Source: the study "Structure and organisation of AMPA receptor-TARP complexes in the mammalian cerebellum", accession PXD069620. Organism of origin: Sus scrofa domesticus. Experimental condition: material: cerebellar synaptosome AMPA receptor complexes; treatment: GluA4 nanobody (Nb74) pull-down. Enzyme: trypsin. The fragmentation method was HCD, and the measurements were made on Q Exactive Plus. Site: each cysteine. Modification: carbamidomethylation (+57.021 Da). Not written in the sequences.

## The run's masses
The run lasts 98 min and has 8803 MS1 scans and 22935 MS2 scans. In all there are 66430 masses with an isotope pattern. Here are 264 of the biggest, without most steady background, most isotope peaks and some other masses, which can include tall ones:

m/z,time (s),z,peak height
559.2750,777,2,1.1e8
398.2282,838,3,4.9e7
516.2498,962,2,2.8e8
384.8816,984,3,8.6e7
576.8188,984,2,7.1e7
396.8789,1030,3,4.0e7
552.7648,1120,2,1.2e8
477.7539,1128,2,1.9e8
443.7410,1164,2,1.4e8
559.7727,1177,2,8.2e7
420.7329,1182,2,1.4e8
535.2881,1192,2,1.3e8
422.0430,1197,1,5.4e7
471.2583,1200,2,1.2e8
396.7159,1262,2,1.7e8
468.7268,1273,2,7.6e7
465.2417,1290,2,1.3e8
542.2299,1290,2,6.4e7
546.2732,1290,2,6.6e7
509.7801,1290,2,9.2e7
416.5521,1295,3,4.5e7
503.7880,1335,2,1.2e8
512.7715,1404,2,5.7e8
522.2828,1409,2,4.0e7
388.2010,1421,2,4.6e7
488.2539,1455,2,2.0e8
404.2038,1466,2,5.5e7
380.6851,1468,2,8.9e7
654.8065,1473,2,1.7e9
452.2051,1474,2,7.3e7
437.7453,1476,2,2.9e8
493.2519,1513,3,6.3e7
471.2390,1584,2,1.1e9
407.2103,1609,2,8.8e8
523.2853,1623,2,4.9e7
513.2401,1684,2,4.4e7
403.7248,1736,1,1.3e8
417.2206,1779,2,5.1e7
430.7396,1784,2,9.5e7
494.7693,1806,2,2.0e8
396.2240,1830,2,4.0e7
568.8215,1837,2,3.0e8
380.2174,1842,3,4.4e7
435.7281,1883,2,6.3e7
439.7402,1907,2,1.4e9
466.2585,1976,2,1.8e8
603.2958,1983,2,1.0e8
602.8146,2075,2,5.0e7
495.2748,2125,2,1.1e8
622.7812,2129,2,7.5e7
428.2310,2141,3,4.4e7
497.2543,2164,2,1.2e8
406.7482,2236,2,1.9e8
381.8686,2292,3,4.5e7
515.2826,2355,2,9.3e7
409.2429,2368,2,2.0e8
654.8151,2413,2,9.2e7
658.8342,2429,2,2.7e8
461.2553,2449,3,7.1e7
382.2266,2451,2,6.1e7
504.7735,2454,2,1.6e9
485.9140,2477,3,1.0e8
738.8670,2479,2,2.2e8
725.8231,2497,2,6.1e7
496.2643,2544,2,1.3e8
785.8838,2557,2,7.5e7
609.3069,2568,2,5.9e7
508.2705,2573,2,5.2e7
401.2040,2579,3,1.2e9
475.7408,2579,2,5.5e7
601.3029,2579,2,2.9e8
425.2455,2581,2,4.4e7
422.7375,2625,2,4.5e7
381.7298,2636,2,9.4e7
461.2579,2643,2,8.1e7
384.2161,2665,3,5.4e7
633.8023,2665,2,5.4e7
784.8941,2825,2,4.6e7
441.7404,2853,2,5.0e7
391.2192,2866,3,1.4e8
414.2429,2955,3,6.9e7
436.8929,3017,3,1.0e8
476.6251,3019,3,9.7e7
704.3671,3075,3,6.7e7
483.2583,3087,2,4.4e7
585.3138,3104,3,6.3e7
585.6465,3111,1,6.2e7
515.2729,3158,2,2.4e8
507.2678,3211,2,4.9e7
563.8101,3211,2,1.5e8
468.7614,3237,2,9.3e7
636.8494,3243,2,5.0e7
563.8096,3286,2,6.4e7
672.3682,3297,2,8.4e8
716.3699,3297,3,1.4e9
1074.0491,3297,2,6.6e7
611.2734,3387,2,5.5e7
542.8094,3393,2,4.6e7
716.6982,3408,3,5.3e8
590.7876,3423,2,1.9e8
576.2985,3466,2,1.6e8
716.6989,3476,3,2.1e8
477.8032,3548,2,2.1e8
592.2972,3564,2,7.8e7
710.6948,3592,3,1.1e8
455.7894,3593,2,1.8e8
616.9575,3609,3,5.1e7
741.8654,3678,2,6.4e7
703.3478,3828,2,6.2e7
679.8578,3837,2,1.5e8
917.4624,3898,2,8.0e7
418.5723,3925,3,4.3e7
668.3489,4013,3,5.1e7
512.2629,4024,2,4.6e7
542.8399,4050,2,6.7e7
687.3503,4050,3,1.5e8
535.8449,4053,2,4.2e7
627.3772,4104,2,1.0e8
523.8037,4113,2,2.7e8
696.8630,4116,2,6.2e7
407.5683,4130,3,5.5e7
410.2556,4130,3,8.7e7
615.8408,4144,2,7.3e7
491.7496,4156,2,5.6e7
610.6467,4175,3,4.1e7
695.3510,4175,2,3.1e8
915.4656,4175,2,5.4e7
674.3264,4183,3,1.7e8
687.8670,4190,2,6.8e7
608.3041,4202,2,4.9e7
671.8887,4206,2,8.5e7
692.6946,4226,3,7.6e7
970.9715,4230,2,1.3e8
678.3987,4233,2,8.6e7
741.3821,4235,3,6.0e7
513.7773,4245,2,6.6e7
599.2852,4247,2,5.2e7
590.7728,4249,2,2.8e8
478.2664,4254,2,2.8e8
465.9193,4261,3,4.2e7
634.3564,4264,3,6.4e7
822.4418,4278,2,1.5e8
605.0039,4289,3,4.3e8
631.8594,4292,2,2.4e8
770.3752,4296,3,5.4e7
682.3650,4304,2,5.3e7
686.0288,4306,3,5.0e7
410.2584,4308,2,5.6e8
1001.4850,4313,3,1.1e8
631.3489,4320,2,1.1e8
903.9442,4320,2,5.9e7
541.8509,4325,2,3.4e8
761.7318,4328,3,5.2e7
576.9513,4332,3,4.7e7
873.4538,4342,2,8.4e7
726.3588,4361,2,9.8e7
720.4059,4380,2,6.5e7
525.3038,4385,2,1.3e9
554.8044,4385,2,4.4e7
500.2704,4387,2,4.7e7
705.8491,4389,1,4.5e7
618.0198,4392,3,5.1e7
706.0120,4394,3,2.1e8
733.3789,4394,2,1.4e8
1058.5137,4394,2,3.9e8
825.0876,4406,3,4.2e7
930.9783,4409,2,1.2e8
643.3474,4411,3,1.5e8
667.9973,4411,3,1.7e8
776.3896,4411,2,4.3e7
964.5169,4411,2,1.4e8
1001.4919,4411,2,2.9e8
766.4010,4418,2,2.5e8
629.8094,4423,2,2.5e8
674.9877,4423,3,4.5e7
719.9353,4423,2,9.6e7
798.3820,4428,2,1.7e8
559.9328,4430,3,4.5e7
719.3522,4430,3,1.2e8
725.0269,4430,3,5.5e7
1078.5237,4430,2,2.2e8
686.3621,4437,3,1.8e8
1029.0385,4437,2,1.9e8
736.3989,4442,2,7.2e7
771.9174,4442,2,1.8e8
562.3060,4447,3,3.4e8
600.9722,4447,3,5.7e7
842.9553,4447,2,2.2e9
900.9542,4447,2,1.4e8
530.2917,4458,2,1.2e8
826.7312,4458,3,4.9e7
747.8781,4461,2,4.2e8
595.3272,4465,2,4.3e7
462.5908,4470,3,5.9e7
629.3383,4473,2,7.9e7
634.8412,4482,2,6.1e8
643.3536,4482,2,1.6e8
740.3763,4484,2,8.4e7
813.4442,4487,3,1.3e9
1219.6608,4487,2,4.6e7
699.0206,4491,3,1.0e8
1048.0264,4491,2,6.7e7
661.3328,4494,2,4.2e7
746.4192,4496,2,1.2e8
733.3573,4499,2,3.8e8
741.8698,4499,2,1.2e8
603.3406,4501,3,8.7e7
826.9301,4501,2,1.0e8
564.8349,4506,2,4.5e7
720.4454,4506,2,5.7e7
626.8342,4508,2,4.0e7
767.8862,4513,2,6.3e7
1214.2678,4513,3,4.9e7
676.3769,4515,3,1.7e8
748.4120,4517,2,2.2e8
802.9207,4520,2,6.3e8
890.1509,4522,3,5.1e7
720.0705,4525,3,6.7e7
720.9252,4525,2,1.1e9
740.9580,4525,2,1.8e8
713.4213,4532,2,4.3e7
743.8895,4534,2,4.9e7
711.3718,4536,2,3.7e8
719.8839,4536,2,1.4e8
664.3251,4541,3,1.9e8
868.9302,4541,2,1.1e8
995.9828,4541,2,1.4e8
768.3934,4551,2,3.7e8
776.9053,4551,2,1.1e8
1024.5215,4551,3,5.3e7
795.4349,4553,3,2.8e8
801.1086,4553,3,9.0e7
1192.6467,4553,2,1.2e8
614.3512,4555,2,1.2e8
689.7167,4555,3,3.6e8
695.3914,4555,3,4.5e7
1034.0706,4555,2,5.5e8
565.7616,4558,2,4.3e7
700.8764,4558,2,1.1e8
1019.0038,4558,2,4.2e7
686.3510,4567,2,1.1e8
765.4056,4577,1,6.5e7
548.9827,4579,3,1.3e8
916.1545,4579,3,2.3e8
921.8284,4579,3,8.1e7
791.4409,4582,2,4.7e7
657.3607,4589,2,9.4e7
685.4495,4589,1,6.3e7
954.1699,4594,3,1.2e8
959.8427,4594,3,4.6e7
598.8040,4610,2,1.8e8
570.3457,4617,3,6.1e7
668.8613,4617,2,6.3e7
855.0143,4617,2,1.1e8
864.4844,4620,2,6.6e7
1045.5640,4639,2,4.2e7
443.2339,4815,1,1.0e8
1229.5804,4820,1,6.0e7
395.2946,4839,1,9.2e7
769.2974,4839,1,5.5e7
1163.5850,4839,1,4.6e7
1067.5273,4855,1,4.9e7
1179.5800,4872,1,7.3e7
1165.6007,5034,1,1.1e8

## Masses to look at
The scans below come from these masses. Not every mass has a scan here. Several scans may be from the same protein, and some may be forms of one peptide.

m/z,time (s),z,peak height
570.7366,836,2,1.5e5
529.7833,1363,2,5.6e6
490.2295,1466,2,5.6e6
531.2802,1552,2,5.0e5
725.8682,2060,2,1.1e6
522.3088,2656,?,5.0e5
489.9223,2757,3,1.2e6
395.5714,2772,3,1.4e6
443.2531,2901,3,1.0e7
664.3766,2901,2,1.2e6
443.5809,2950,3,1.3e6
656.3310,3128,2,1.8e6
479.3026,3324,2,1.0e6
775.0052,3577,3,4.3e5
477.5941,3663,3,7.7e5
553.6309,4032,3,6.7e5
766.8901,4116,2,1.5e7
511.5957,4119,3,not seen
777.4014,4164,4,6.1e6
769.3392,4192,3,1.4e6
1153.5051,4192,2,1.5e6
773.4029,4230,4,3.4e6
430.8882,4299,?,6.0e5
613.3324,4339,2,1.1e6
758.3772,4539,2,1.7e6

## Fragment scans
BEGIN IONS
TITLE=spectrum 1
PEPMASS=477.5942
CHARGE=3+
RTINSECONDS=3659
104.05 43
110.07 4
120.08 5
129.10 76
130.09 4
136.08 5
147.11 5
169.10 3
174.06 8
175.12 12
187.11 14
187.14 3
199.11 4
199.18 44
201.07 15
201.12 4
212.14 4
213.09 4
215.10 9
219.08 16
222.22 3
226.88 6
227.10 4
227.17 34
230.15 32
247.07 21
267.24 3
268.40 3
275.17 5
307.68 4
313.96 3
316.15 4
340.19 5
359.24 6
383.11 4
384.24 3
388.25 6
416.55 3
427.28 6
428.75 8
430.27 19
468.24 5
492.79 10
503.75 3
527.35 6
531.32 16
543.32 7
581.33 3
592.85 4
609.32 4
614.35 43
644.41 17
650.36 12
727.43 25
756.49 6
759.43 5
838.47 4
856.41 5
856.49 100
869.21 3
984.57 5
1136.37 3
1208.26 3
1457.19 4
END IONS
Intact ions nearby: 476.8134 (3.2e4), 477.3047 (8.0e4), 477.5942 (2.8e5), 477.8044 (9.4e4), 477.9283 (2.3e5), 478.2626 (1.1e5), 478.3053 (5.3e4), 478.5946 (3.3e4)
Top hit: MDVTKPDLTAALR 99%
From: Glial fibrillary acidic protein (A0A8D0NNR1)
Fragment ions: imm(M) at 104.05, y1 at 175.12, DV-CO internal at 187.11, VT internal at 201.12, TK-H2O internal at 212.14, PD internal at 213.09, DV internal at 215.10, a2 at 219.08, TK internal at 230.15, b2 at 247.07, DVT internal at 316.15, y3 at 359.24, y8^2 at 428.75, y4 at 430.27, y9^2 at 492.79, y5 at 531.32, y10^2 at 543.32, y11^2 at 592.85, y6 at 644.41, y12^2 at 650.36, y7 at 759.43, y8-H2O at 838.47, y8 at 856.49, y9 at 984.57

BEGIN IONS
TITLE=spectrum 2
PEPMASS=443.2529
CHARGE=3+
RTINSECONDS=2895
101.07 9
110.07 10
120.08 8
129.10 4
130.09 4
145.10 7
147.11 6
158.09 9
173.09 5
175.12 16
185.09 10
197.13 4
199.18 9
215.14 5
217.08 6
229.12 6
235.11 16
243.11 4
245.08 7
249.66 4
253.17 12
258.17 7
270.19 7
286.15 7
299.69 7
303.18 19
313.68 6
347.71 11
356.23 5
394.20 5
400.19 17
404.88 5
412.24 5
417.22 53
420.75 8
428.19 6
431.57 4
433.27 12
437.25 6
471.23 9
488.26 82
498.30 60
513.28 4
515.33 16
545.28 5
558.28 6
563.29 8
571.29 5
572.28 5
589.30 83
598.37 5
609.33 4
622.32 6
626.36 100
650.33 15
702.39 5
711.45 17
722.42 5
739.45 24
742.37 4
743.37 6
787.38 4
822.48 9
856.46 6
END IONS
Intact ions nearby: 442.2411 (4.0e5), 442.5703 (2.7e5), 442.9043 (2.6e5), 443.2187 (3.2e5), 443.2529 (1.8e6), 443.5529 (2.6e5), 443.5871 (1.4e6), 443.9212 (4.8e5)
Top hit: LRLDQLTANGAR 99%
From: Glial fibrillary acidic protein (A0A8D0NNR1)
Fragment ions: imm(Q) at 101.07, TA-CO internal at 145.10, y1-NH3 at 158.09, TA internal at 173.09, y1 at 175.12, LT-H2O internal at 197.13, LT internal at 215.14, LD internal at 229.12, ANG internal at 243.11, b4^2 at 249.66, b2-NH3 at 253.17, b2 at 270.19, y3-NH3 at 286.15, y3 at 303.18, b5^2 at 313.68, y4-NH3 at 400.19, b7-NH3^2 at 412.24, y4 at 417.22, b7^2 at 420.75, precursor-H2O^3 at 437.25, y5-NH3 at 471.23, y5 at 488.26, b4 at 498.30, RLDQ internal at 513.28, y6-H2O at 571.29, y6-NH3 at 572.28, y6 at 589.30, a5 at 598.37, b5-NH3 at 609.33, b5 at 626.36, y7 at 702.39, a6 at 711.45, b6-NH3 at 722.42, b6 at 739.45, b7-H2O at 822.48

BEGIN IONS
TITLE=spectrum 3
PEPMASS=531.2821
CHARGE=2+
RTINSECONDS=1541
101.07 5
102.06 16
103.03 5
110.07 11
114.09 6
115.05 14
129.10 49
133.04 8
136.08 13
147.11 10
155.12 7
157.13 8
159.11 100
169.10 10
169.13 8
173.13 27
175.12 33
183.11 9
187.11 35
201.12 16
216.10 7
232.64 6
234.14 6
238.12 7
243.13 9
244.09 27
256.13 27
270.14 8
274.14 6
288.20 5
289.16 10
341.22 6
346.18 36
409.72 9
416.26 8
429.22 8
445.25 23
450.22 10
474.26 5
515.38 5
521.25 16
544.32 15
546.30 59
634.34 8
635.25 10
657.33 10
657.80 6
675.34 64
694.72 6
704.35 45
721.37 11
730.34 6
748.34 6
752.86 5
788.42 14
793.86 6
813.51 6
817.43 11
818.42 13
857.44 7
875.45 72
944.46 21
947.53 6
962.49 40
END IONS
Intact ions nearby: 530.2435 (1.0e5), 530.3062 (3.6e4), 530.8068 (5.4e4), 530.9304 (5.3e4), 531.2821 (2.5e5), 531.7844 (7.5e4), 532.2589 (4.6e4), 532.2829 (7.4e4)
Top hit: VSSLETVGGGR 99%
From: Glial fibrillary acidic protein (A0A8D0NNR1)
Fragment ions: imm(E) at 102.06, GG internal at 115.05, a2 at 159.11, b2-H2O at 169.10, SL-CO internal at 173.13, y1 at 175.12, SL-H2O internal at 183.11, b2 at 187.11, SL internal at 201.12, LE internal at 243.13, b3-H2O at 256.13, b3 at 274.14, y3 at 289.16, y4 at 346.18, y9-H2O^2 at 429.22, y5 at 445.25, y6 at 546.30, y7-H2O at 657.33, y7 at 675.34, y8 at 788.42, y9 at 875.45, y10 at 962.49

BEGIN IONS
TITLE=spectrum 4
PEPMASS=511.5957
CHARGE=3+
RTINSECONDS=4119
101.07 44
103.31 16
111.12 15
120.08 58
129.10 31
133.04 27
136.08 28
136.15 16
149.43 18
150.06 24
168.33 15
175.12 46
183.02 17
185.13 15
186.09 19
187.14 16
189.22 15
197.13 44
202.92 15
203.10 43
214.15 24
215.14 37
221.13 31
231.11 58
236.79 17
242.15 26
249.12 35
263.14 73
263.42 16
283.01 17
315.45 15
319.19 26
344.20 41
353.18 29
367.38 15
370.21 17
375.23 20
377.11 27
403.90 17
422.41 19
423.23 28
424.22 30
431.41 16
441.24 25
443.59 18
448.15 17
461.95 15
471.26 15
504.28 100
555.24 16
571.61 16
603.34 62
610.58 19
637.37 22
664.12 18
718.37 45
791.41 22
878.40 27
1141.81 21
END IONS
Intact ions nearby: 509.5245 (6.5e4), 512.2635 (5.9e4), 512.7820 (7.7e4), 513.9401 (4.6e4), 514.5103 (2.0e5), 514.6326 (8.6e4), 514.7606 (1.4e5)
Top hit: QLQALTCDVESLR 99%
From: Glial fibrillary acidic protein (A0A8D0NNR1)
Fragment ions: a1 at 101.07, imm(C(cam)) at 133.04, y1 at 175.12, a2 at 214.15, b2 at 242.15, b3-NH3 at 353.18, b3 at 370.21, y3 at 375.23, TCD internal at 377.11, b4-H2O at 423.23, b4-NH3 at 424.22, b4 at 441.24, y4 at 504.28, y5 at 603.34, b6-H2O at 637.37, y6 at 718.37, y7 at 878.40

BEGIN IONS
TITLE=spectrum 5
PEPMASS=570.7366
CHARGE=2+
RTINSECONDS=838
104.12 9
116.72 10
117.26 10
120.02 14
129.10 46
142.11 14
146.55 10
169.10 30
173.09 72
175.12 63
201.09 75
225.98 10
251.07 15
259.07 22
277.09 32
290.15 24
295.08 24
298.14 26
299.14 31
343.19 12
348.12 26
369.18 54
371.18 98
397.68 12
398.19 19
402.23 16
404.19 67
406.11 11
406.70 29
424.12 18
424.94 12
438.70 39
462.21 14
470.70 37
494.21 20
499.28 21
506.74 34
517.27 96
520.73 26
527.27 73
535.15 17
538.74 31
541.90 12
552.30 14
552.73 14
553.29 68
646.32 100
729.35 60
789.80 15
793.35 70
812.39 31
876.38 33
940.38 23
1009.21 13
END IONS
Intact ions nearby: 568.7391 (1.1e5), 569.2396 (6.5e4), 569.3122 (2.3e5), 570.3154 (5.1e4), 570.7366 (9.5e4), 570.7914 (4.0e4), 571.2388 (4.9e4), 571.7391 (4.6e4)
Top hit: AEM[Oxidation]M[Oxidation]ELNDR 99%
From: Glial fibrillary acidic protein (A0A8D0NNR1)
Fragment ions: a2 at 173.09, y1 at 175.12, b2 at 201.09, y2 at 290.15, b3 at 348.12, y3 at 404.19, EM[Oxidation]M[Oxidation]-H2O internal at 406.11, EM[Oxidation]M[Oxidation] internal at 424.12, y7-CH4SO^2 at 438.70, y7^2 at 470.70, y4 at 517.27, precursor-CH4SO^2 at 538.74, y5 at 646.32, y6-CH4SO at 729.35, y6 at 793.35, y7-CH4SO at 876.38, y7 at 940.38

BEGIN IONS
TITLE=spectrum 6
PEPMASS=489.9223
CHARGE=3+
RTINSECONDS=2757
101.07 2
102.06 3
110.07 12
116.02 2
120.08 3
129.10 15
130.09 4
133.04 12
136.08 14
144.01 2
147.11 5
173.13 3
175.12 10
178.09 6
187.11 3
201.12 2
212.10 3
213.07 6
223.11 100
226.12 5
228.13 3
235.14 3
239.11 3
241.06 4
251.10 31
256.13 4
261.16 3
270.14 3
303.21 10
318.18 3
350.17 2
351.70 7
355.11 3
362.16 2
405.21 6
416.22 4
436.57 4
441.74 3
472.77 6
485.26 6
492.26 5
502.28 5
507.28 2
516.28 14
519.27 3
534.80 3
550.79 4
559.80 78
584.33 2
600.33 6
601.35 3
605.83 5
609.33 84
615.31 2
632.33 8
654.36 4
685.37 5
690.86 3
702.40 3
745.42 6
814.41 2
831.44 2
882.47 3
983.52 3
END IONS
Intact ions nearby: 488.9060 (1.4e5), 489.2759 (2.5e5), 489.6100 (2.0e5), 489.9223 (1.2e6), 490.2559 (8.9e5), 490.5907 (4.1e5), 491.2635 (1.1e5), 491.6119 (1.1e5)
Top hit: SYVSSLETVGGGRR 99%
From: Glial fibrillary acidic protein (A0A8D0NNR1)
Fragment ions: imm(E) at 102.06, imm(Y) at 136.08, SL-CO internal at 173.13, y1 at 175.12, VS internal at 187.11, SL internal at 201.12, a2 at 223.11, b2 at 251.10, b3 at 350.17, y7^2 at 351.70, y8^2 at 416.22, y9^2 at 472.77, y5-NH3 at 485.26, y5 at 502.28, y10-H2O^2 at 507.28, y10^2 at 516.28, y11-H2O^2 at 550.79, y11^2 at 559.80, y6-NH3 at 584.33, y12-H2O^2 at 600.33, y6 at 601.35, y12^2 at 609.33, y7-NH3 at 685.37, y13^2 at 690.86, y7 at 702.40, y8-NH3 at 814.41, y8 at 831.44
Probably co-isolated: CPNLTHLNLSGNK (3+, m/z 489.92): y1 at 147.11, y2 at 261.16, y3 at 318.18, y4 at 405.21, y6 at 632.33, y7 at 745.42, y8 at 882.47, y9 at 983.52

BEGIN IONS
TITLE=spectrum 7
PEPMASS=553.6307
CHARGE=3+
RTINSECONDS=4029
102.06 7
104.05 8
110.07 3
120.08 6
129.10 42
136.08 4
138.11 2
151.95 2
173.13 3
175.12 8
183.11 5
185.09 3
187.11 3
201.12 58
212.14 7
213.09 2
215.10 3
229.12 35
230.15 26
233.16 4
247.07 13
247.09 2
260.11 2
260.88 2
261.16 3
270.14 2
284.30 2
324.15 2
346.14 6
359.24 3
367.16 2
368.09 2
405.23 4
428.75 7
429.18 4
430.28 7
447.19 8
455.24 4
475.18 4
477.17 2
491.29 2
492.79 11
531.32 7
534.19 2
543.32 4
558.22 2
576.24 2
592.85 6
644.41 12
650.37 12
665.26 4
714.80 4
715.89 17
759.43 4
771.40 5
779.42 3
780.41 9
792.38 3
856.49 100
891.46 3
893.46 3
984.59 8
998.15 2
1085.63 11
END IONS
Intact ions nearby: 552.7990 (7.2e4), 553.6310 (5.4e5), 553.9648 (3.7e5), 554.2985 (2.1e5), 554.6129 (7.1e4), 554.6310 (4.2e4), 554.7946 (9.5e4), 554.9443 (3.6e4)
Relative to scan 1, this peptide measures about 228.11 Da heavier. Shared peaks include that scan's y7, y8, y8^2, y9, y9^2, y10^2, y11^2 and y12^2. Moved by the same mass: scan 1's b2 to 475.18 (b4 here).
Top hit: VEMDVTKPDLTAALR 99%
From: Glial fibrillary acidic protein (A0A8D0NNR1)
Fragment ions: imm(E) at 102.06, imm(M) at 104.05, y1 at 175.12, PD-CO internal at 185.09, DV-CO internal at 187.11, a2 at 201.12, TK-H2O internal at 212.14, PD internal at 213.09, DV internal at 215.10, b2 at 229.12, TK internal at 230.15, MD internal at 247.07, MDV internal at 346.14, y3 at 359.24, y8^2 at 428.75, y4 at 430.28, a4 at 447.19, b4 at 475.18, y9^2 at 492.79, y5 at 531.32, y10^2 at 543.32, y11^2 at 592.85, y6 at 644.41, y12^2 at 650.37, y13^2 at 715.89, y7 at 759.43, y14-H2O^2 at 771.40, y14^2 at 780.41, y8 at 856.49, y9 at 984.59, y10 at 1085.63

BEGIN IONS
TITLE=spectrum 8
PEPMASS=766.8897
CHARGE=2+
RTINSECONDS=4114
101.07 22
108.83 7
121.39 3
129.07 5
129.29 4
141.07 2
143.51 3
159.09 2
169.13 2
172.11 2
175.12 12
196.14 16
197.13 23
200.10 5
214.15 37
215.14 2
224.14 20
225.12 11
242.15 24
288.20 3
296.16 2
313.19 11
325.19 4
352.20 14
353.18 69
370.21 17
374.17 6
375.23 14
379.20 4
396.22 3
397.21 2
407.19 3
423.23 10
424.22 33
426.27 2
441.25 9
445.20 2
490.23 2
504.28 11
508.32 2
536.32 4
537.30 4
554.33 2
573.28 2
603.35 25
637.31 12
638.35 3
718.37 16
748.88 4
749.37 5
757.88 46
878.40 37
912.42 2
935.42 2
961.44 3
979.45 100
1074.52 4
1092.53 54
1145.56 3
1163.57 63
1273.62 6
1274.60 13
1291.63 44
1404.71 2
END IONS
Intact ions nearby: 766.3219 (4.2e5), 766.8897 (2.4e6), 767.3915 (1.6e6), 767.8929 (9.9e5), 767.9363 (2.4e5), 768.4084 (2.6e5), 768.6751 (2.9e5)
The same neutral mass as scan 4, in a different charge state and at about the same time. Shared peaks include that scan's b3, b4, y1, y3, y4, y5, y6 and y7.
Top hit: QLQALTCDVESLR 99%
From: Glial fibrillary acidic protein (A0A8D0NNR1)
Fragment ions: a1 at 101.07, QA-CO internal at 172.11, y1 at 175.12, LT-H2O internal at 197.13, QA internal at 200.10, a2 at 214.15, LT internal at 215.14, b2-H2O at 224.14, b2-NH3 at 225.12, b2 at 242.15, y2 at 288.20, LQA internal at 313.19, b3-H2O at 352.20, b3-NH3 at 353.18, b3 at 370.21, y3 at 375.23, b4-H2O at 423.23, b4-NH3 at 424.22, LQAL internal at 426.27, b4 at 441.25, y8^2 at 490.23, y4 at 504.28, b5-H2O at 536.32, b5-NH3 at 537.30, b5 at 554.33, y10-H2O^2 at 573.28, y5 at 603.35, y11-H2O^2 at 637.31, b6-NH3 at 638.35, y6 at 718.37, precursor-H2O^2 at 757.88, y7 at 878.40, b8-H2O at 912.42, y8-H2O at 961.44, y8 at 979.45, y9-H2O at 1074.52, y9 at 1092.53, y10-H2O at 1145.56, y10 at 1163.57, y11-H2O at 1273.62, y11-NH3 at 1274.60, y11 at 1291.63, y12 at 1404.71

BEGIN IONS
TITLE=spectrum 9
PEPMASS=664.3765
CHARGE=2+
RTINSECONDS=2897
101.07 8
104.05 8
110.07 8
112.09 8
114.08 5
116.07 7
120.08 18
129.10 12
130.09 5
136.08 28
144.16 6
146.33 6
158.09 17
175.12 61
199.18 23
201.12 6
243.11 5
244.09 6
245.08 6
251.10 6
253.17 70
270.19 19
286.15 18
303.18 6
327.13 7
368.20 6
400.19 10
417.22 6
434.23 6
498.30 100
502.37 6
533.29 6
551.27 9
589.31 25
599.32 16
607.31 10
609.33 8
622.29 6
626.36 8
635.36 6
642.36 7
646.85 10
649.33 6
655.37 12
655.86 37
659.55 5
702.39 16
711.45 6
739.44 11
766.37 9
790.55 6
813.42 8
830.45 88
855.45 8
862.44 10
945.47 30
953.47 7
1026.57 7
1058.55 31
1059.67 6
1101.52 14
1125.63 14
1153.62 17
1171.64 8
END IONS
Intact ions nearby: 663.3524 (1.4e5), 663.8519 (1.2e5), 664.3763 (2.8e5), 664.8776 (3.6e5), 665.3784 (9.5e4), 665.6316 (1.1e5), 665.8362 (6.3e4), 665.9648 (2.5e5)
Same neutral mass as scan 2, at another charge and at about the same time. The peaks in common include scan 2's b4, b5, b6, y1, y3, y4, y6 and y7.
Top hit: LRLDQLTANGAR 99%
From: Glial fibrillary acidic protein (A0A8D0NNR1)
Fragment ions: imm(Q) at 101.07, imm(R-NH3) at 112.09, y1-NH3 at 158.09, y1 at 175.12, ANG internal at 243.11, DQ internal at 244.09, b2-NH3 at 253.17, b2 at 270.19, y3-NH3 at 286.15, y3 at 303.18, y4-NH3 at 400.19, y4 at 417.22, b4 at 498.30, b10-NH3^2 at 533.29, y6 at 589.31, y11-NH3^2 at 599.32, b5-NH3 at 609.33, b5 at 626.36, precursor-H2O^2 at 655.37, precursor-NH3^2 at 655.86, y7 at 702.39, a6 at 711.45, b6 at 739.44, y8-NH3 at 813.42, y8 at 830.45, y9 at 945.47, y10 at 1058.55, a11 at 1125.63, b11 at 1153.62

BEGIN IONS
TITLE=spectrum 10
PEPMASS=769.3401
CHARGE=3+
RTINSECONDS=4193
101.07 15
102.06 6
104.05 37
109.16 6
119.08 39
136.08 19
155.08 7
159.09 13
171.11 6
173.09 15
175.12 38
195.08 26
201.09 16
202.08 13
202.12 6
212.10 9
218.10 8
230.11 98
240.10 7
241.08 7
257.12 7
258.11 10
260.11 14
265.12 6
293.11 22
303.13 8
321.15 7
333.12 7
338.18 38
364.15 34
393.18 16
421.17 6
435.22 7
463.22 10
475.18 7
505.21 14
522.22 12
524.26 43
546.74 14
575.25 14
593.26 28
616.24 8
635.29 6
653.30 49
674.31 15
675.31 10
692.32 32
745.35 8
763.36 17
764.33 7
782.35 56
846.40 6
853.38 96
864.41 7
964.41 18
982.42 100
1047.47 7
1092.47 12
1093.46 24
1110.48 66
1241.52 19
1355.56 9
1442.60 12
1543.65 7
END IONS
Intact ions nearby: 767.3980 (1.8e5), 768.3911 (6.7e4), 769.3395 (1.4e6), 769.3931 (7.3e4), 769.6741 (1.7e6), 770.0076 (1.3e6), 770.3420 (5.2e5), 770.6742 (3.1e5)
Top hit: TQYEAVATSNMQEAEEWYR 99%
From: Glial fibrillary acidic protein (A0A8D0NNR1)
Fragment ions: imm(Q) at 101.07, imm(E) at 102.06, imm(M) at 104.05, imm(Y) at 136.08, AT-H2O internal at 155.08, imm(W) at 159.09, AV internal at 171.11, AT internal at 173.09, y1 at 175.12, EA internal at 201.09, SN internal at 202.08, a2 at 202.12, b2-H2O at 212.10, b2 at 230.11, QE-H2O internal at 240.10, QE internal at 258.11, MQ internal at 260.11, YE-CO internal at 265.12, YE internal at 293.11, TSN internal at 303.13, y2-NH3 at 321.15, SNM internal at 333.12, y2 at 338.18, YEA internal at 364.15, b3 at 393.18, QYE internal at 421.17, YEAV internal at 463.22, b4 at 522.22, y3 at 524.26, y8-H2O^2 at 546.74, b5-H2O at 575.25, b5 at 593.26, y4-H2O at 635.29, y4 at 653.30, b6-H2O at 674.31, b6 at 692.32, b7-H2O at 745.35, b7 at 763.36, y5-H2O at 764.33, y5 at 782.35, b8-H2O at 846.40, y6 at 853.38, b8 at 864.41, y7-H2O at 964.41, y7 at 982.42, b10-H2O at 1047.47, y8-H2O at 1092.47, y8-NH3 at 1093.46, y8 at 1110.48, y9 at 1241.52, y10 at 1355.56, y11 at 1442.60, y12 at 1543.65

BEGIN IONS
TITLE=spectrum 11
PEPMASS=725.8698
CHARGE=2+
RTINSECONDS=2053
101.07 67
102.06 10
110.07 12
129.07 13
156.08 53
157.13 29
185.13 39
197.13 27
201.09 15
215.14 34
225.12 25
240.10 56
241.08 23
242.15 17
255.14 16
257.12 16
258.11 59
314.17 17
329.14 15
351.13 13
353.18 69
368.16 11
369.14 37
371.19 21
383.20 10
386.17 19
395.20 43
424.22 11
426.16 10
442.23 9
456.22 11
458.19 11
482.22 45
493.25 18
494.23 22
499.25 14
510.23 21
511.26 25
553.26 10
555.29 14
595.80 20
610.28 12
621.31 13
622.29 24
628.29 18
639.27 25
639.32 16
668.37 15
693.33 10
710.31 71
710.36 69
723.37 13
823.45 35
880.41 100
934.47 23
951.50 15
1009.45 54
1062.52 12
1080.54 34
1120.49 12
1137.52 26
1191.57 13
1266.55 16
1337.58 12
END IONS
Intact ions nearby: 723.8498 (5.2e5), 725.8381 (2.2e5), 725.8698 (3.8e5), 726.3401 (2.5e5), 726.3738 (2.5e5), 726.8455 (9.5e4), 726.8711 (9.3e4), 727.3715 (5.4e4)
Top hit: ELQEQLAQQQVH 95%
From: Glial fibrillary acidic protein (A0A8D0NNR1)
Fragment ions: imm(Q) at 101.07, a1 at 102.06, imm(H) at 110.07, y1 at 156.08, a2 at 215.14, b2-H2O at 225.12, y2 at 255.14, b3-H2O at 353.18, QEQ-H2O internal at 368.16, b3 at 371.19, y3 at 383.20, QEQ internal at 386.17, EQLA internal at 442.23, AQQQ internal at 456.22, b4-H2O at 482.22, y4-H2O at 493.25, y4-NH3 at 494.23, LQEQ internal at 499.25, y4 at 511.26, y10-H2O^2 at 595.80, b5-H2O at 610.28, y5-NH3 at 622.29, b5 at 628.29, y5 at 639.32, y6-NH3 at 693.33, y6 at 710.36, b6-H2O at 723.37, y8-NH3 at 934.47, y8 at 951.50, y9-H2O at 1062.52, y9 at 1080.54, y10-NH3 at 1191.57

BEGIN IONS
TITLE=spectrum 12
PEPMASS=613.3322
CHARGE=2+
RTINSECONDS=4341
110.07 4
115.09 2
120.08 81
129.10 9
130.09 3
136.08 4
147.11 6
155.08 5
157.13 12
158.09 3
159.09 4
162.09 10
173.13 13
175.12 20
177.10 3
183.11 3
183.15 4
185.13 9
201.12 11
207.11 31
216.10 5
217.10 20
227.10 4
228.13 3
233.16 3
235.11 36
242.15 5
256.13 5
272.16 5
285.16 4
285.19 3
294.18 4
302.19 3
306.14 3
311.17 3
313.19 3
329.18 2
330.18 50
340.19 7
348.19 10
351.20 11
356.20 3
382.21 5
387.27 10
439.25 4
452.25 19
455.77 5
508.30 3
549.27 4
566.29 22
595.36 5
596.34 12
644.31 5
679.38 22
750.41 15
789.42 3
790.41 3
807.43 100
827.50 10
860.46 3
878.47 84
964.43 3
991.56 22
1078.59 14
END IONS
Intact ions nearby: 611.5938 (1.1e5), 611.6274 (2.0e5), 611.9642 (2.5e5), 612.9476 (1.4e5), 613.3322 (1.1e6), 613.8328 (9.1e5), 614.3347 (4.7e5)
Top hit: FSLAGALNTGFK 99%
From: Glial fibrillary acidic protein (A0A8D0NNR1)
Fragment ions: imm(F) at 120.08, y1-H2O at 129.10, y1-NH3 at 130.09, y1 at 147.11, LA-CO internal at 157.13, SL-CO internal at 173.13, SL-H2O internal at 183.11, LA internal at 185.13, SL internal at 201.12, a2 at 207.11, NT internal at 216.10, b2-H2O at 217.10, LN internal at 228.13, b2 at 235.11, LAG internal at 242.15, SLA internal at 272.16, y2 at 294.18, TGF internal at 306.14, LNT-H2O internal at 311.17, LAGA internal at 313.19, LNT internal at 329.18, b3-H2O at 330.18, b3 at 348.19, y3 at 351.20, y4 at 452.25, y5-NH3 at 549.27, y5 at 566.29, y6 at 679.38, y7 at 750.41, y8-H2O at 789.42, y8-NH3 at 790.41, y8 at 807.43, y9-H2O at 860.46, y9 at 878.47, y10 at 991.56, y11 at 1078.59

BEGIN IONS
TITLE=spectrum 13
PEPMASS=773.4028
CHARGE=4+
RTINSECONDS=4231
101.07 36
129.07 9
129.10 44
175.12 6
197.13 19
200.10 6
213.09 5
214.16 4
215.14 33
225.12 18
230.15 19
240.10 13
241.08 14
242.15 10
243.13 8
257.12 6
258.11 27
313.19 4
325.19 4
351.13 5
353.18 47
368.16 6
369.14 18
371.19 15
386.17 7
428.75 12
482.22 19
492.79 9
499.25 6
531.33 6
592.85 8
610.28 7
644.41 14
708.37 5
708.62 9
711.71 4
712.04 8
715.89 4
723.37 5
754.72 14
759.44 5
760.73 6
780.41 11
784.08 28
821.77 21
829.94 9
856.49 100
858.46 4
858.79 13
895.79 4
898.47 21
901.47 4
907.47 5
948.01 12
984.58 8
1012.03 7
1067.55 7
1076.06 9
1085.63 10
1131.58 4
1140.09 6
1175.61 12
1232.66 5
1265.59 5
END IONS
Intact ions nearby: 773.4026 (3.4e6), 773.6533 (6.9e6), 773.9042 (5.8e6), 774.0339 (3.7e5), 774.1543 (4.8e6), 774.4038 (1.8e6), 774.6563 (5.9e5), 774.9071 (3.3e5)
Compared with scan 7, the neutral mass is about 1431.71 Da heavier. Shared peaks include that scan's y8, y8^2, y9, y9^2, y10, y11^2, y13^2 and y14^2.
Top hit: ELQEQLAQQQVHVEMDVTKPDLTAALR 99%
From: Glial fibrillary acidic protein (A0A8D0NNR1)
Fragment ions: imm(Q) at 101.07, y1 at 175.12, AQ internal at 200.10, PD internal at 213.09, LQ-CO internal at 214.16, a2 at 215.14, b2-H2O at 225.12, TK internal at 230.15, QE-H2O internal at 240.10, LQ internal at 242.15, b2 at 243.13, QQ internal at 257.12, QE internal at 258.11, QLA internal at 313.19, b3-H2O at 353.18, QEQ-H2O internal at 368.16, b3 at 371.19, QEQ internal at 386.17, y8^2 at 428.75, b4-H2O at 482.22, y9^2 at 492.79, LQEQ internal at 499.25, y5 at 531.33, y11^2 at 592.85, b5-H2O at 610.28, y6 at 644.41, y13^2 at 715.89, b6-H2O at 723.37, y7 at 759.44, y14^2 at 780.41, y21^3 at 784.08, y22^3 at 821.77, y15^2 at 829.94, y8 at 856.49, y16^2 at 898.47, y24^3 at 907.47, y17^2 at 948.01, y9 at 984.58, y18^2 at 1012.03, y19-NH3^2 at 1067.55, y19^2 at 1076.06, y10 at 1085.63, y20-NH3^2 at 1131.58, y20^2 at 1140.09, y21^2 at 1175.61

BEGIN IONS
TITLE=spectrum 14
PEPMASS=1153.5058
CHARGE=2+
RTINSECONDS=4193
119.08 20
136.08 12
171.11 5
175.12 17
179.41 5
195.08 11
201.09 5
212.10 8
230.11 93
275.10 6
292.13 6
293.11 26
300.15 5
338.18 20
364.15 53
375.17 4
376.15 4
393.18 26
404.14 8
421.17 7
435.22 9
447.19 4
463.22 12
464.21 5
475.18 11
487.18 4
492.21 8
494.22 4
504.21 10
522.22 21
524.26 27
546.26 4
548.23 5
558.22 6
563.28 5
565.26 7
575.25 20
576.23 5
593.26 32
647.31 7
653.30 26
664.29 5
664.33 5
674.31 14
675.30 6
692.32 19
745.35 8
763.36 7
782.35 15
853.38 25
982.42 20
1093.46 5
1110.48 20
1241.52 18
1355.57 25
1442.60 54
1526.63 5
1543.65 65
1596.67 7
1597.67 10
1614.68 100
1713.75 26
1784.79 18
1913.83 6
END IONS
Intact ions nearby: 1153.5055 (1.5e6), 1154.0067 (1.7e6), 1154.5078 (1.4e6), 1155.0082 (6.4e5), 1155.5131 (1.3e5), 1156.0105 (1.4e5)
The same neutral mass as scan 10, at another charge and at about the same time. The peaks in common include scan 10's y5, y6, y7, y8, y9, y10, y11 and y12.
Top hit: TQYEAVATSNMQEAEEWYR 99%
From: Glial fibrillary acidic protein (A0A8D0NNR1)
Fragment ions: imm(Y) at 136.08, AV internal at 171.11, y1 at 175.12, EA internal at 201.09, b2-H2O at 212.10, b2 at 230.11, YE-H2O internal at 275.10, QY internal at 292.13, YE internal at 293.11, EAV internal at 300.15, y2 at 338.18, YEA internal at 364.15, b3-H2O at 375.17, b3-NH3 at 376.15, b3 at 393.18, QYE internal at 421.17, YEAV internal at 463.22, QYEA internal at 492.21, a4 at 494.22, b4-H2O at 504.21, b4 at 522.22, y3 at 524.26, a5 at 565.26, b5-H2O at 575.25, b5-NH3 at 576.23, b5 at 593.26, y4 at 653.30, a6 at 664.33, b6-H2O at 674.31, b6-NH3 at 675.30, b6 at 692.32, b7-H2O at 745.35, b7 at 763.36, y5 at 782.35, y6 at 853.38, y7 at 982.42, y8-NH3 at 1093.46, y8 at 1110.48, y9 at 1241.52, y10 at 1355.57, y11 at 1442.60, y12-NH3 at 1526.63, y12 at 1543.65, y13-H2O at 1596.67, y13-NH3 at 1597.67, y13 at 1614.68, y14 at 1713.75, y15 at 1784.79, y16 at 1913.83

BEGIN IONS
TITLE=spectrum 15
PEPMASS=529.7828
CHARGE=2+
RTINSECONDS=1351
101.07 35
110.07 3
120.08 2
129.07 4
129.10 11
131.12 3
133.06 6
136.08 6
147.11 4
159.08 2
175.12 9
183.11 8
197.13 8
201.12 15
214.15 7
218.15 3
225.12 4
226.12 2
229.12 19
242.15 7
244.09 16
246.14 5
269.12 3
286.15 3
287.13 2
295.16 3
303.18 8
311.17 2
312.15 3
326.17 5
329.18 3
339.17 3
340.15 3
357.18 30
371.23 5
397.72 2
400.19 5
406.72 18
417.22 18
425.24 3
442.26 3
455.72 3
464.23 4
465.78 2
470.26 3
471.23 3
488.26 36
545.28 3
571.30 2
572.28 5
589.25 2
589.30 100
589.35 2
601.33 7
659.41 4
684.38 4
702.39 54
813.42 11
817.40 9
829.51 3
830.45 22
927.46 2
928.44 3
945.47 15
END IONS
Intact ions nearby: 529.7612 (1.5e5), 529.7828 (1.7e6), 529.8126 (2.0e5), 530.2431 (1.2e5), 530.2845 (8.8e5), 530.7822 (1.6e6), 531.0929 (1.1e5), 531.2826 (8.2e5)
Against scan 2, this peptide measures about 269.19 Da lighter. Recurring here: that scan's y1, y3, y4, y5, y6 and y7. Moved by the same mass: that scan's b4 to 229.12 (b2 here), b5 to 357.18 (b3 here), b6 to 470.26 (b4 here).
Top hit: LDQLTANGAR 99%
From: Glial fibrillary acidic protein (A0A8D0NNR1)
Fragment ions: imm(Q) at 101.07, GA internal at 129.07, y1 at 175.12, a2 at 201.12, QL-CO internal at 214.15, b2 at 229.12, QL internal at 242.15, DQ internal at 244.09, TAN-H2O internal at 269.12, y3-NH3 at 286.15, TAN internal at 287.13, y6^2 at 295.16, y3 at 303.18, a3 at 329.18, b3-H2O at 339.17, b3-NH3 at 340.15, b3 at 357.18, y4-NH3 at 400.19, y8-H2O^2 at 406.72, y4 at 417.22, a4 at 442.26, y9-H2O^2 at 464.23, b4 at 470.26, y5-NH3 at 471.23, y5 at 488.26, y6-NH3 at 572.28, y6 at 589.30, y7-H2O at 684.38, y7 at 702.39, y8 at 830.45, y9-H2O at 927.46, y9-NH3 at 928.44, y9 at 945.47

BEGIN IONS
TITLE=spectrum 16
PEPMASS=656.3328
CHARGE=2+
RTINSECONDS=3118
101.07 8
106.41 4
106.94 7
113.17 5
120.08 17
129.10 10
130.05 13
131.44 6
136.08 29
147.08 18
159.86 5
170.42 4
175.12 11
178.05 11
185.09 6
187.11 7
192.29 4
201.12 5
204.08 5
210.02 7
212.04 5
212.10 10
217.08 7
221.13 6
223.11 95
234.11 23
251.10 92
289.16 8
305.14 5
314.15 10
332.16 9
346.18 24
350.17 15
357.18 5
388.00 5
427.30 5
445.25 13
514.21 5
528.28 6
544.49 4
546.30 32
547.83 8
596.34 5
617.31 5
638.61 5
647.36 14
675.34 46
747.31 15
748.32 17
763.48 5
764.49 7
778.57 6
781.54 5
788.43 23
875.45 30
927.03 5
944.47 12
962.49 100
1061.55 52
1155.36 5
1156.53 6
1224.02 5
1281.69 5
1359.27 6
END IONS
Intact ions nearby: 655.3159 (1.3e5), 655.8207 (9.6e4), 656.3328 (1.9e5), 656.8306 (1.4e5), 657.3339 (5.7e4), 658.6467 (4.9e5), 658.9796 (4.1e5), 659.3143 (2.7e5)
Relative to scan 6, the neutral mass is about 156.09 Da lighter. Shared peaks include scan 6's b2, b3 and y1. Moved by the same mass: scan 6's y5 to 346.18 (y4 here), y6 to 445.25 (y5 here), y7 to 546.30 (y6 here), y8 to 675.34 (y7 here).
Top hit: SYVSSLETVGGGR 99%
From: Glial fibrillary acidic protein (A0A8D0NNR1)
Fragment ions: imm(Y) at 136.08, y1 at 175.12, VS internal at 187.11, SL internal at 201.12, a2 at 223.11, b2 at 251.10, y3 at 289.16, b3-H2O at 332.16, y4 at 346.18, b3 at 350.17, y5 at 445.25, y6-H2O at 528.28, y6 at 546.30, y7 at 675.34, y8 at 788.43, y9 at 875.45, y10-H2O at 944.47, y10 at 962.49, y11 at 1061.55

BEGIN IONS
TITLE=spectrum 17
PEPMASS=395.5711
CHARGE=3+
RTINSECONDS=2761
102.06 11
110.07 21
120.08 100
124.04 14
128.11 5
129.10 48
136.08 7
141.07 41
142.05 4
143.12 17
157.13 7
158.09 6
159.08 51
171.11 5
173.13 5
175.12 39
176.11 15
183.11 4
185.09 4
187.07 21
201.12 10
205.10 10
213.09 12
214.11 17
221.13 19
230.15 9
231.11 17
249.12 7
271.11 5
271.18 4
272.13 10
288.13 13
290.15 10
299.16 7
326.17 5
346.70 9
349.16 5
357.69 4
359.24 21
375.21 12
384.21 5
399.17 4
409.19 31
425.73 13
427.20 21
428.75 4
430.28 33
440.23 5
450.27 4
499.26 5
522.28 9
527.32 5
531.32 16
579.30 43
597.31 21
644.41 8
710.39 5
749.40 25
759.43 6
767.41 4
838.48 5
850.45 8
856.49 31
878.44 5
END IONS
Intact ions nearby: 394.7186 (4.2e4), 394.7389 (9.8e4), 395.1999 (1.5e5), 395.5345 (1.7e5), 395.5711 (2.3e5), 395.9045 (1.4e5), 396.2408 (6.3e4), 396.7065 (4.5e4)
Against scan 1, the neutral mass is about 246.07 Da lighter. Shared peaks include scan 1's y1, y3, y4, y5, y6, y7, y8 and y8^2.
Top hit: VTKPDLTAALR 99%
From: Glial fibrillary acidic protein (A0A8D0NNR1)
Fragment ions: y1-NH3 at 158.09, a2 at 173.13, y1 at 175.12, b2-H2O at 183.11, b2 at 201.12, y2-NH3 at 271.18, PDL internal at 326.17, y3 at 359.24, y8^2 at 428.75, y4 at 430.28, y5 at 531.32, y6 at 644.41, y7 at 759.43, y8-H2O at 838.48, y8 at 856.49

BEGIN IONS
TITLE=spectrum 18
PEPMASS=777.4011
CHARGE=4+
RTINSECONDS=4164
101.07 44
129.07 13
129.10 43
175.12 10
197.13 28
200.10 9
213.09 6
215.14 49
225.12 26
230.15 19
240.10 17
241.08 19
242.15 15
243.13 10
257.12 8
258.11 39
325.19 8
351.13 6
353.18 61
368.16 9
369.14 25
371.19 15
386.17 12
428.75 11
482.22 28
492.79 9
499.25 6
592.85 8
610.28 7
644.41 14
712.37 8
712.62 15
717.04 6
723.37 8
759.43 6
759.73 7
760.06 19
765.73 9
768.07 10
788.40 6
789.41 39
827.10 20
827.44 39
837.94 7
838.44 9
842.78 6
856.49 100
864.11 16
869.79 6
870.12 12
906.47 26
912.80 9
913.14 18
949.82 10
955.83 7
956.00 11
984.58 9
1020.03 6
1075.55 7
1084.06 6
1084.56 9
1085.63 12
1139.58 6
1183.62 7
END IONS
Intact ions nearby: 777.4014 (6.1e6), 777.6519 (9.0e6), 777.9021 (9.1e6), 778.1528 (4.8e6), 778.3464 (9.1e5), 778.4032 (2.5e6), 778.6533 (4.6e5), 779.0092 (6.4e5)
Compared with scan 13, the neutral mass is about 15.99 Da heavier. The peaks in common include that scan's y6, y7, y8, y8^2, y9, y9^2, y10 and y11^2. Shifted by that mass, divided by the ion's charge: scan 13's y14^2 to 788.40, y15^2 to 837.94, y16^2 to 906.47, y17^2 to 956.00, y18^2 to 1020.03.
Top hit: ELQEQLAQQQVHVEM[Oxidation]DVTKPDLTAALR 99%
From: Glial fibrillary acidic protein (A0A8D0NNR1)
Fragment ions: imm(Q) at 101.07, y1 at 175.12, AQ internal at 200.10, PD internal at 213.09, a2 at 215.14, b2-H2O at 225.12, TK internal at 230.15, QE-H2O internal at 240.10, LQ internal at 242.15, b2 at 243.13, QQ internal at 257.12, QE internal at 258.11, b3-H2O at 353.18, QEQ-H2O internal at 368.16, b3 at 371.19, QEQ internal at 386.17, y8^2 at 428.75, b4-H2O at 482.22, y9^2 at 492.79, LQEQ internal at 499.25, y11^2 at 592.85, b5-H2O at 610.28, y6 at 644.41, b6-H2O at 723.37, y7 at 759.43, y20^3 at 765.73, y14^2 at 788.40, y21^3 at 789.41, y22^3 at 827.10, y22^3+i at 827.44, y15^2 at 837.94, y15^2+i at 838.44, y8 at 856.49, y23^3 at 869.79, y23^3+i at 870.12, y16^2 at 906.47, y24^3 at 912.80, y24^3+i at 913.14, y17^2 at 956.00, y9 at 984.58, y18^2 at 1020.03, y19-NH3^2 at 1075.55, y19^2 at 1084.06, y19^2+i at 1084.56, y10 at 1085.63, y20-NH3^2 at 1139.58

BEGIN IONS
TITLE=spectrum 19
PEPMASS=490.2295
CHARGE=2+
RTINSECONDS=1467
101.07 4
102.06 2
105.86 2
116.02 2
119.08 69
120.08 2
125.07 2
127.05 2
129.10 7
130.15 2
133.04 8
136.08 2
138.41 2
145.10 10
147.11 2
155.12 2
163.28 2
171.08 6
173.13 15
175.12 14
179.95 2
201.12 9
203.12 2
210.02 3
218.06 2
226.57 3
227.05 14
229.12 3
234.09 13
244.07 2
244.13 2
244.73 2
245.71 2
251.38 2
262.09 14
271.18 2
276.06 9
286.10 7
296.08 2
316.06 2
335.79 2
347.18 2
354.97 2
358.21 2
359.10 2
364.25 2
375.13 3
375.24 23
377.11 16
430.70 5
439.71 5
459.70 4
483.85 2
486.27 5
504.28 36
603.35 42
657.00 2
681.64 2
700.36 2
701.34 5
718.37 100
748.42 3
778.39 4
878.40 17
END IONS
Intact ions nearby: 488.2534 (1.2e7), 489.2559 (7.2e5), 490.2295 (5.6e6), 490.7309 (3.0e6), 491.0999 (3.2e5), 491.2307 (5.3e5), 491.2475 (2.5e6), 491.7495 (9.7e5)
Against scan 8, this peptide measures about 553.32 Da lighter. Recurring here: that scan's y1, y3, y4, y5, y6 and y7.
Top hit: TCDVESLR 99%
From: Glial fibrillary acidic protein (A0A8D0NNR1)
Fragment ions: imm(E) at 102.06, imm(C(cam)) at 133.04, SL-CO internal at 173.13, y1 at 175.12, SL internal at 201.12, VE internal at 229.12, a2 at 234.09, b2-H2O at 244.07, y4-NH3^2 at 244.13, b2 at 262.09, y2-NH3 at 271.18, CD internal at 276.06, y3-NH3 at 358.21, b3-H2O at 359.10, CDV internal at 375.13, y3 at 375.24, b3 at 377.11, y7-H2O^2 at 430.70, y7^2 at 439.71, y4-H2O at 486.27, y4 at 504.28, y5 at 603.35, y6-H2O at 700.36, y6-NH3 at 701.34, y6 at 718.37, y7 at 878.40

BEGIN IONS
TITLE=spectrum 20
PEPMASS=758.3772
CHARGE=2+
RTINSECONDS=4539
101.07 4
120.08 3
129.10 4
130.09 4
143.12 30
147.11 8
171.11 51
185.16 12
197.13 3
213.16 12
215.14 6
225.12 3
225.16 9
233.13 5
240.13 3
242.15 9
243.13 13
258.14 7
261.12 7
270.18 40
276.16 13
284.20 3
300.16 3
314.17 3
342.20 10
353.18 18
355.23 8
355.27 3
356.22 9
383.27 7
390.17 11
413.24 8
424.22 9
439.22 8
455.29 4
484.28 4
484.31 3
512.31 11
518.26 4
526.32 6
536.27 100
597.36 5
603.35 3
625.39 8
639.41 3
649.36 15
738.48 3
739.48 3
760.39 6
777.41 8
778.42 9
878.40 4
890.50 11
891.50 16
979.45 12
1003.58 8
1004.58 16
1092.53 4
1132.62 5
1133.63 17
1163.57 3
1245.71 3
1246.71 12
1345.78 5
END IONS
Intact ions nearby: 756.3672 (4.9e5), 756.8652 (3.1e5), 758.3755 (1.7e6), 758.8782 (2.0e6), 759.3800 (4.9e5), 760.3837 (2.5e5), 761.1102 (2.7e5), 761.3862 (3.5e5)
Compared with scan 8, the neutral mass is about 17.02 Da lighter. The peaks in common include that scan's y5, y7, y8, y9 and y10. Moved by the same mass: scan 8's b2 to 225.12, b3 to 353.18, b4 to 424.22.
Top hit: [Gln->pyro-Glu]-QLQALTCDVESLR 90%
From: Glial fibrillary acidic protein (A0A8D0NNR1)
Fragment ions: imm(Q) at 101.07, a2 at 197.13, b2 at 225.12, b3 at 353.18, b4 at 424.22, y5 at 603.35, y7 at 878.40, y8 at 979.45, y9 at 1092.53, y10 at 1163.57

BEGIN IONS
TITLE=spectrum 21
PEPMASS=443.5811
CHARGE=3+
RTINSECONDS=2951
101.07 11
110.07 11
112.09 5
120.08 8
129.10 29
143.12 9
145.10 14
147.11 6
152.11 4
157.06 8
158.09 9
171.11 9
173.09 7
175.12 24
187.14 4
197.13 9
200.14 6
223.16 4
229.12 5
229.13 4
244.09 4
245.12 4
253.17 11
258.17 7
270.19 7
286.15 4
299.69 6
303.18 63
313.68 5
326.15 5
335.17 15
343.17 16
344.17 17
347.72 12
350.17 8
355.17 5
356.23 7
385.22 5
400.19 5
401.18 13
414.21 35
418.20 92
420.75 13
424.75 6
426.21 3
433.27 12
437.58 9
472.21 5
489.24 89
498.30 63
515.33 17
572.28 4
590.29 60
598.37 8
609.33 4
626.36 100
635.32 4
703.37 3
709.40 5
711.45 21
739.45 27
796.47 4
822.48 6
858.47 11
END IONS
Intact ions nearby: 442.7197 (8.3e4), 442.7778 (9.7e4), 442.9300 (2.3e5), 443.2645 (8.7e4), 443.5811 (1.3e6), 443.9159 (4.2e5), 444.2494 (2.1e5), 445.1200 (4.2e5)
Against scan 9, the neutral mass is about 0.98 Da heavier. Shared peaks include scan 9's b2, b4, b5, b6, y1 and y3. Shifted by that mass: scan 9's y4 to 418.20, y6 to 590.29, y7 to 703.37.
Top hit: LRLDQLTAN[Deamidated]GAR 99%
From: Glial fibrillary acidic protein (A0A8D0NNR1)
Fragment ions: imm(Q) at 101.07, imm(R-NH3) at 112.09, TA-CO internal at 145.10, y1-NH3 at 158.09, TA internal at 173.09, y1 at 175.12, LD internal at 229.12, y2-NH3 at 229.13, DQ internal at 244.09, y5^2 at 245.12, b2-NH3 at 253.17, b2 at 270.19, y3-NH3 at 286.15, y3 at 303.18, b5^2 at 313.68, RLD internal at 385.22, y4-H2O at 400.19, y4-NH3 at 401.18, y4 at 418.20, b7^2 at 420.75, precursor-H2O^3 at 437.58, y5-NH3 at 472.21, y5 at 489.24, b4 at 498.30, y6-H2O at 572.28, y6 at 590.29, a5 at 598.37, b5-NH3 at 609.33, b5 at 626.36, y7 at 703.37, a6 at 711.45, b6 at 739.45, b7-H2O at 822.48

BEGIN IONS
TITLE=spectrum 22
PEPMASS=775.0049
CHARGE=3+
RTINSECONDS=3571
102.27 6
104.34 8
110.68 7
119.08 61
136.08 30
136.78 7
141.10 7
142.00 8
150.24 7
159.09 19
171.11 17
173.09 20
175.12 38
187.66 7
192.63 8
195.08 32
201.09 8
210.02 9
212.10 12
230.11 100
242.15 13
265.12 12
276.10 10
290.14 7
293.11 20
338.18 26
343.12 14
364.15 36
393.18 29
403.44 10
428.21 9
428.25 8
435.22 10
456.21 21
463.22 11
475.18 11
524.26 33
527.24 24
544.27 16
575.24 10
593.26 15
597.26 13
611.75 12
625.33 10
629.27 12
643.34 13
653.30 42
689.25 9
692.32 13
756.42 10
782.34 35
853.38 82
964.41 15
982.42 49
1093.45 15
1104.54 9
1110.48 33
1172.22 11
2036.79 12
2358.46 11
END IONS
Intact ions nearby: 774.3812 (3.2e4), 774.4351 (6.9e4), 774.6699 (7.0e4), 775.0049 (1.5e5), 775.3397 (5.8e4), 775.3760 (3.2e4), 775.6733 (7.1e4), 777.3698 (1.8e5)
Top hit: TQYEAVATSNM[Oxidation]QEAEEWYR as its M+1 isotope 99%
From: Glial fibrillary acidic protein (A0A8D0NNR1)
Fragment ions: imm(Y) at 136.08, imm(W) at 159.09, AV internal at 171.11, AT internal at 173.09, y1 at 175.12, EA internal at 201.09, b2-H2O at 212.10, b2 at 230.11, AVA internal at 242.15, YE-CO internal at 265.12, M[Oxidation]Q internal at 276.10, YE internal at 293.11, y2 at 338.18, YEA internal at 364.15, b3 at 393.18, YEAV internal at 463.22, y3 at 524.26, b5-H2O at 575.24, b5 at 593.26, y9-CH4SO^2 at 597.26, y9^2 at 629.27, y4 at 653.30, b6 at 692.32, y5 at 782.34, y6 at 853.38, y7-H2O at 964.41, y7 at 982.42, y8-NH3 at 1093.45, y8 at 1110.48

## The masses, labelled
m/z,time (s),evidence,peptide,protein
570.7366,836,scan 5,AEM[Oxidation]M[Oxidation]ELNDR,Glial fibrillary acidic protein (A0A8D0NNR1)
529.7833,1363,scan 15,LDQLTANGAR,Glial fibrillary acidic protein (A0A8D0NNR1)
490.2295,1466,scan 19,TCDVESLR,Glial fibrillary acidic protein (A0A8D0NNR1)
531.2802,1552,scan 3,VSSLETVGGGR,Glial fibrillary acidic protein (A0A8D0NNR1)
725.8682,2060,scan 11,ELQEQLAQQQVH,Glial fibrillary acidic protein (A0A8D0NNR1)
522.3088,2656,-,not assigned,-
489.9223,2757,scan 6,SYVSSLETVGGGRR,Glial fibrillary acidic protein (A0A8D0NNR1)
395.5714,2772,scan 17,VTKPDLTAALR,Glial fibrillary acidic protein (A0A8D0NNR1)
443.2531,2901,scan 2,LRLDQLTANGAR,Glial fibrillary acidic protein (A0A8D0NNR1)
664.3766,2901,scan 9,LRLDQLTANGAR,Glial fibrillary acidic protein (A0A8D0NNR1)
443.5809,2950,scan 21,LRLDQLTAN[Deamidated]GAR,Glial fibrillary acidic protein (A0A8D0NNR1)
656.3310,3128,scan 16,SYVSSLETVGGGR,Glial fibrillary acidic protein (A0A8D0NNR1)
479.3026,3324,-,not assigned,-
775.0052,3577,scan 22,TQYEAVATSNM[Oxidation]QEAEEWYR as its M+1 isotope,Glial fibrillary acidic protein (A0A8D0NNR1)
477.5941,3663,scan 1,MDVTKPDLTAALR,Glial fibrillary acidic protein (A0A8D0NNR1)
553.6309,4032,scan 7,VEMDVTKPDLTAALR,Glial fibrillary acidic protein (A0A8D0NNR1)
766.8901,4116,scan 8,QLQALTCDVESLR,Glial fibrillary acidic protein (A0A8D0NNR1)
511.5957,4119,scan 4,QLQALTCDVESLR,Glial fibrillary acidic protein (A0A8D0NNR1)
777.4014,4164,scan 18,ELQEQLAQQQVHVEM[Oxidation]DVTKPDLTAALR,Glial fibrillary acidic protein (A0A8D0NNR1)
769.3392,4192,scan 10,TQYEAVATSNMQEAEEWYR,Glial fibrillary acidic protein (A0A8D0NNR1)
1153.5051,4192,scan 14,TQYEAVATSNMQEAEEWYR,Glial fibrillary acidic protein (A0A8D0NNR1)
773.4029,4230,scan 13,ELQEQLAQQQVHVEMDVTKPDLTAALR,Glial fibrillary acidic protein (A0A8D0NNR1)
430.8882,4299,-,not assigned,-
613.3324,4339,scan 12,FSLAGALNTGFK,Glial fibrillary acidic protein (A0A8D0NNR1)
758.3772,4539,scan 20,[Gln->pyro-Glu]-QLQALTCDVESLR,Glial fibrillary acidic protein (A0A8D0NNR1)

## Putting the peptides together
- Scans 1, 2, 3, 4, 5, 6, 7, 8, 9, 10, 11, 12, 13, 14, 15, 16, 17, 18, 19, 20, 21 and 22: 15 peptides of Glial fibrillary acidic protein (A0A8D0NNR1). These scans cover residues 13-26, 48-59, 67-75, 121-132, 206-232, 236-254 and 284-296 of its 480 residues.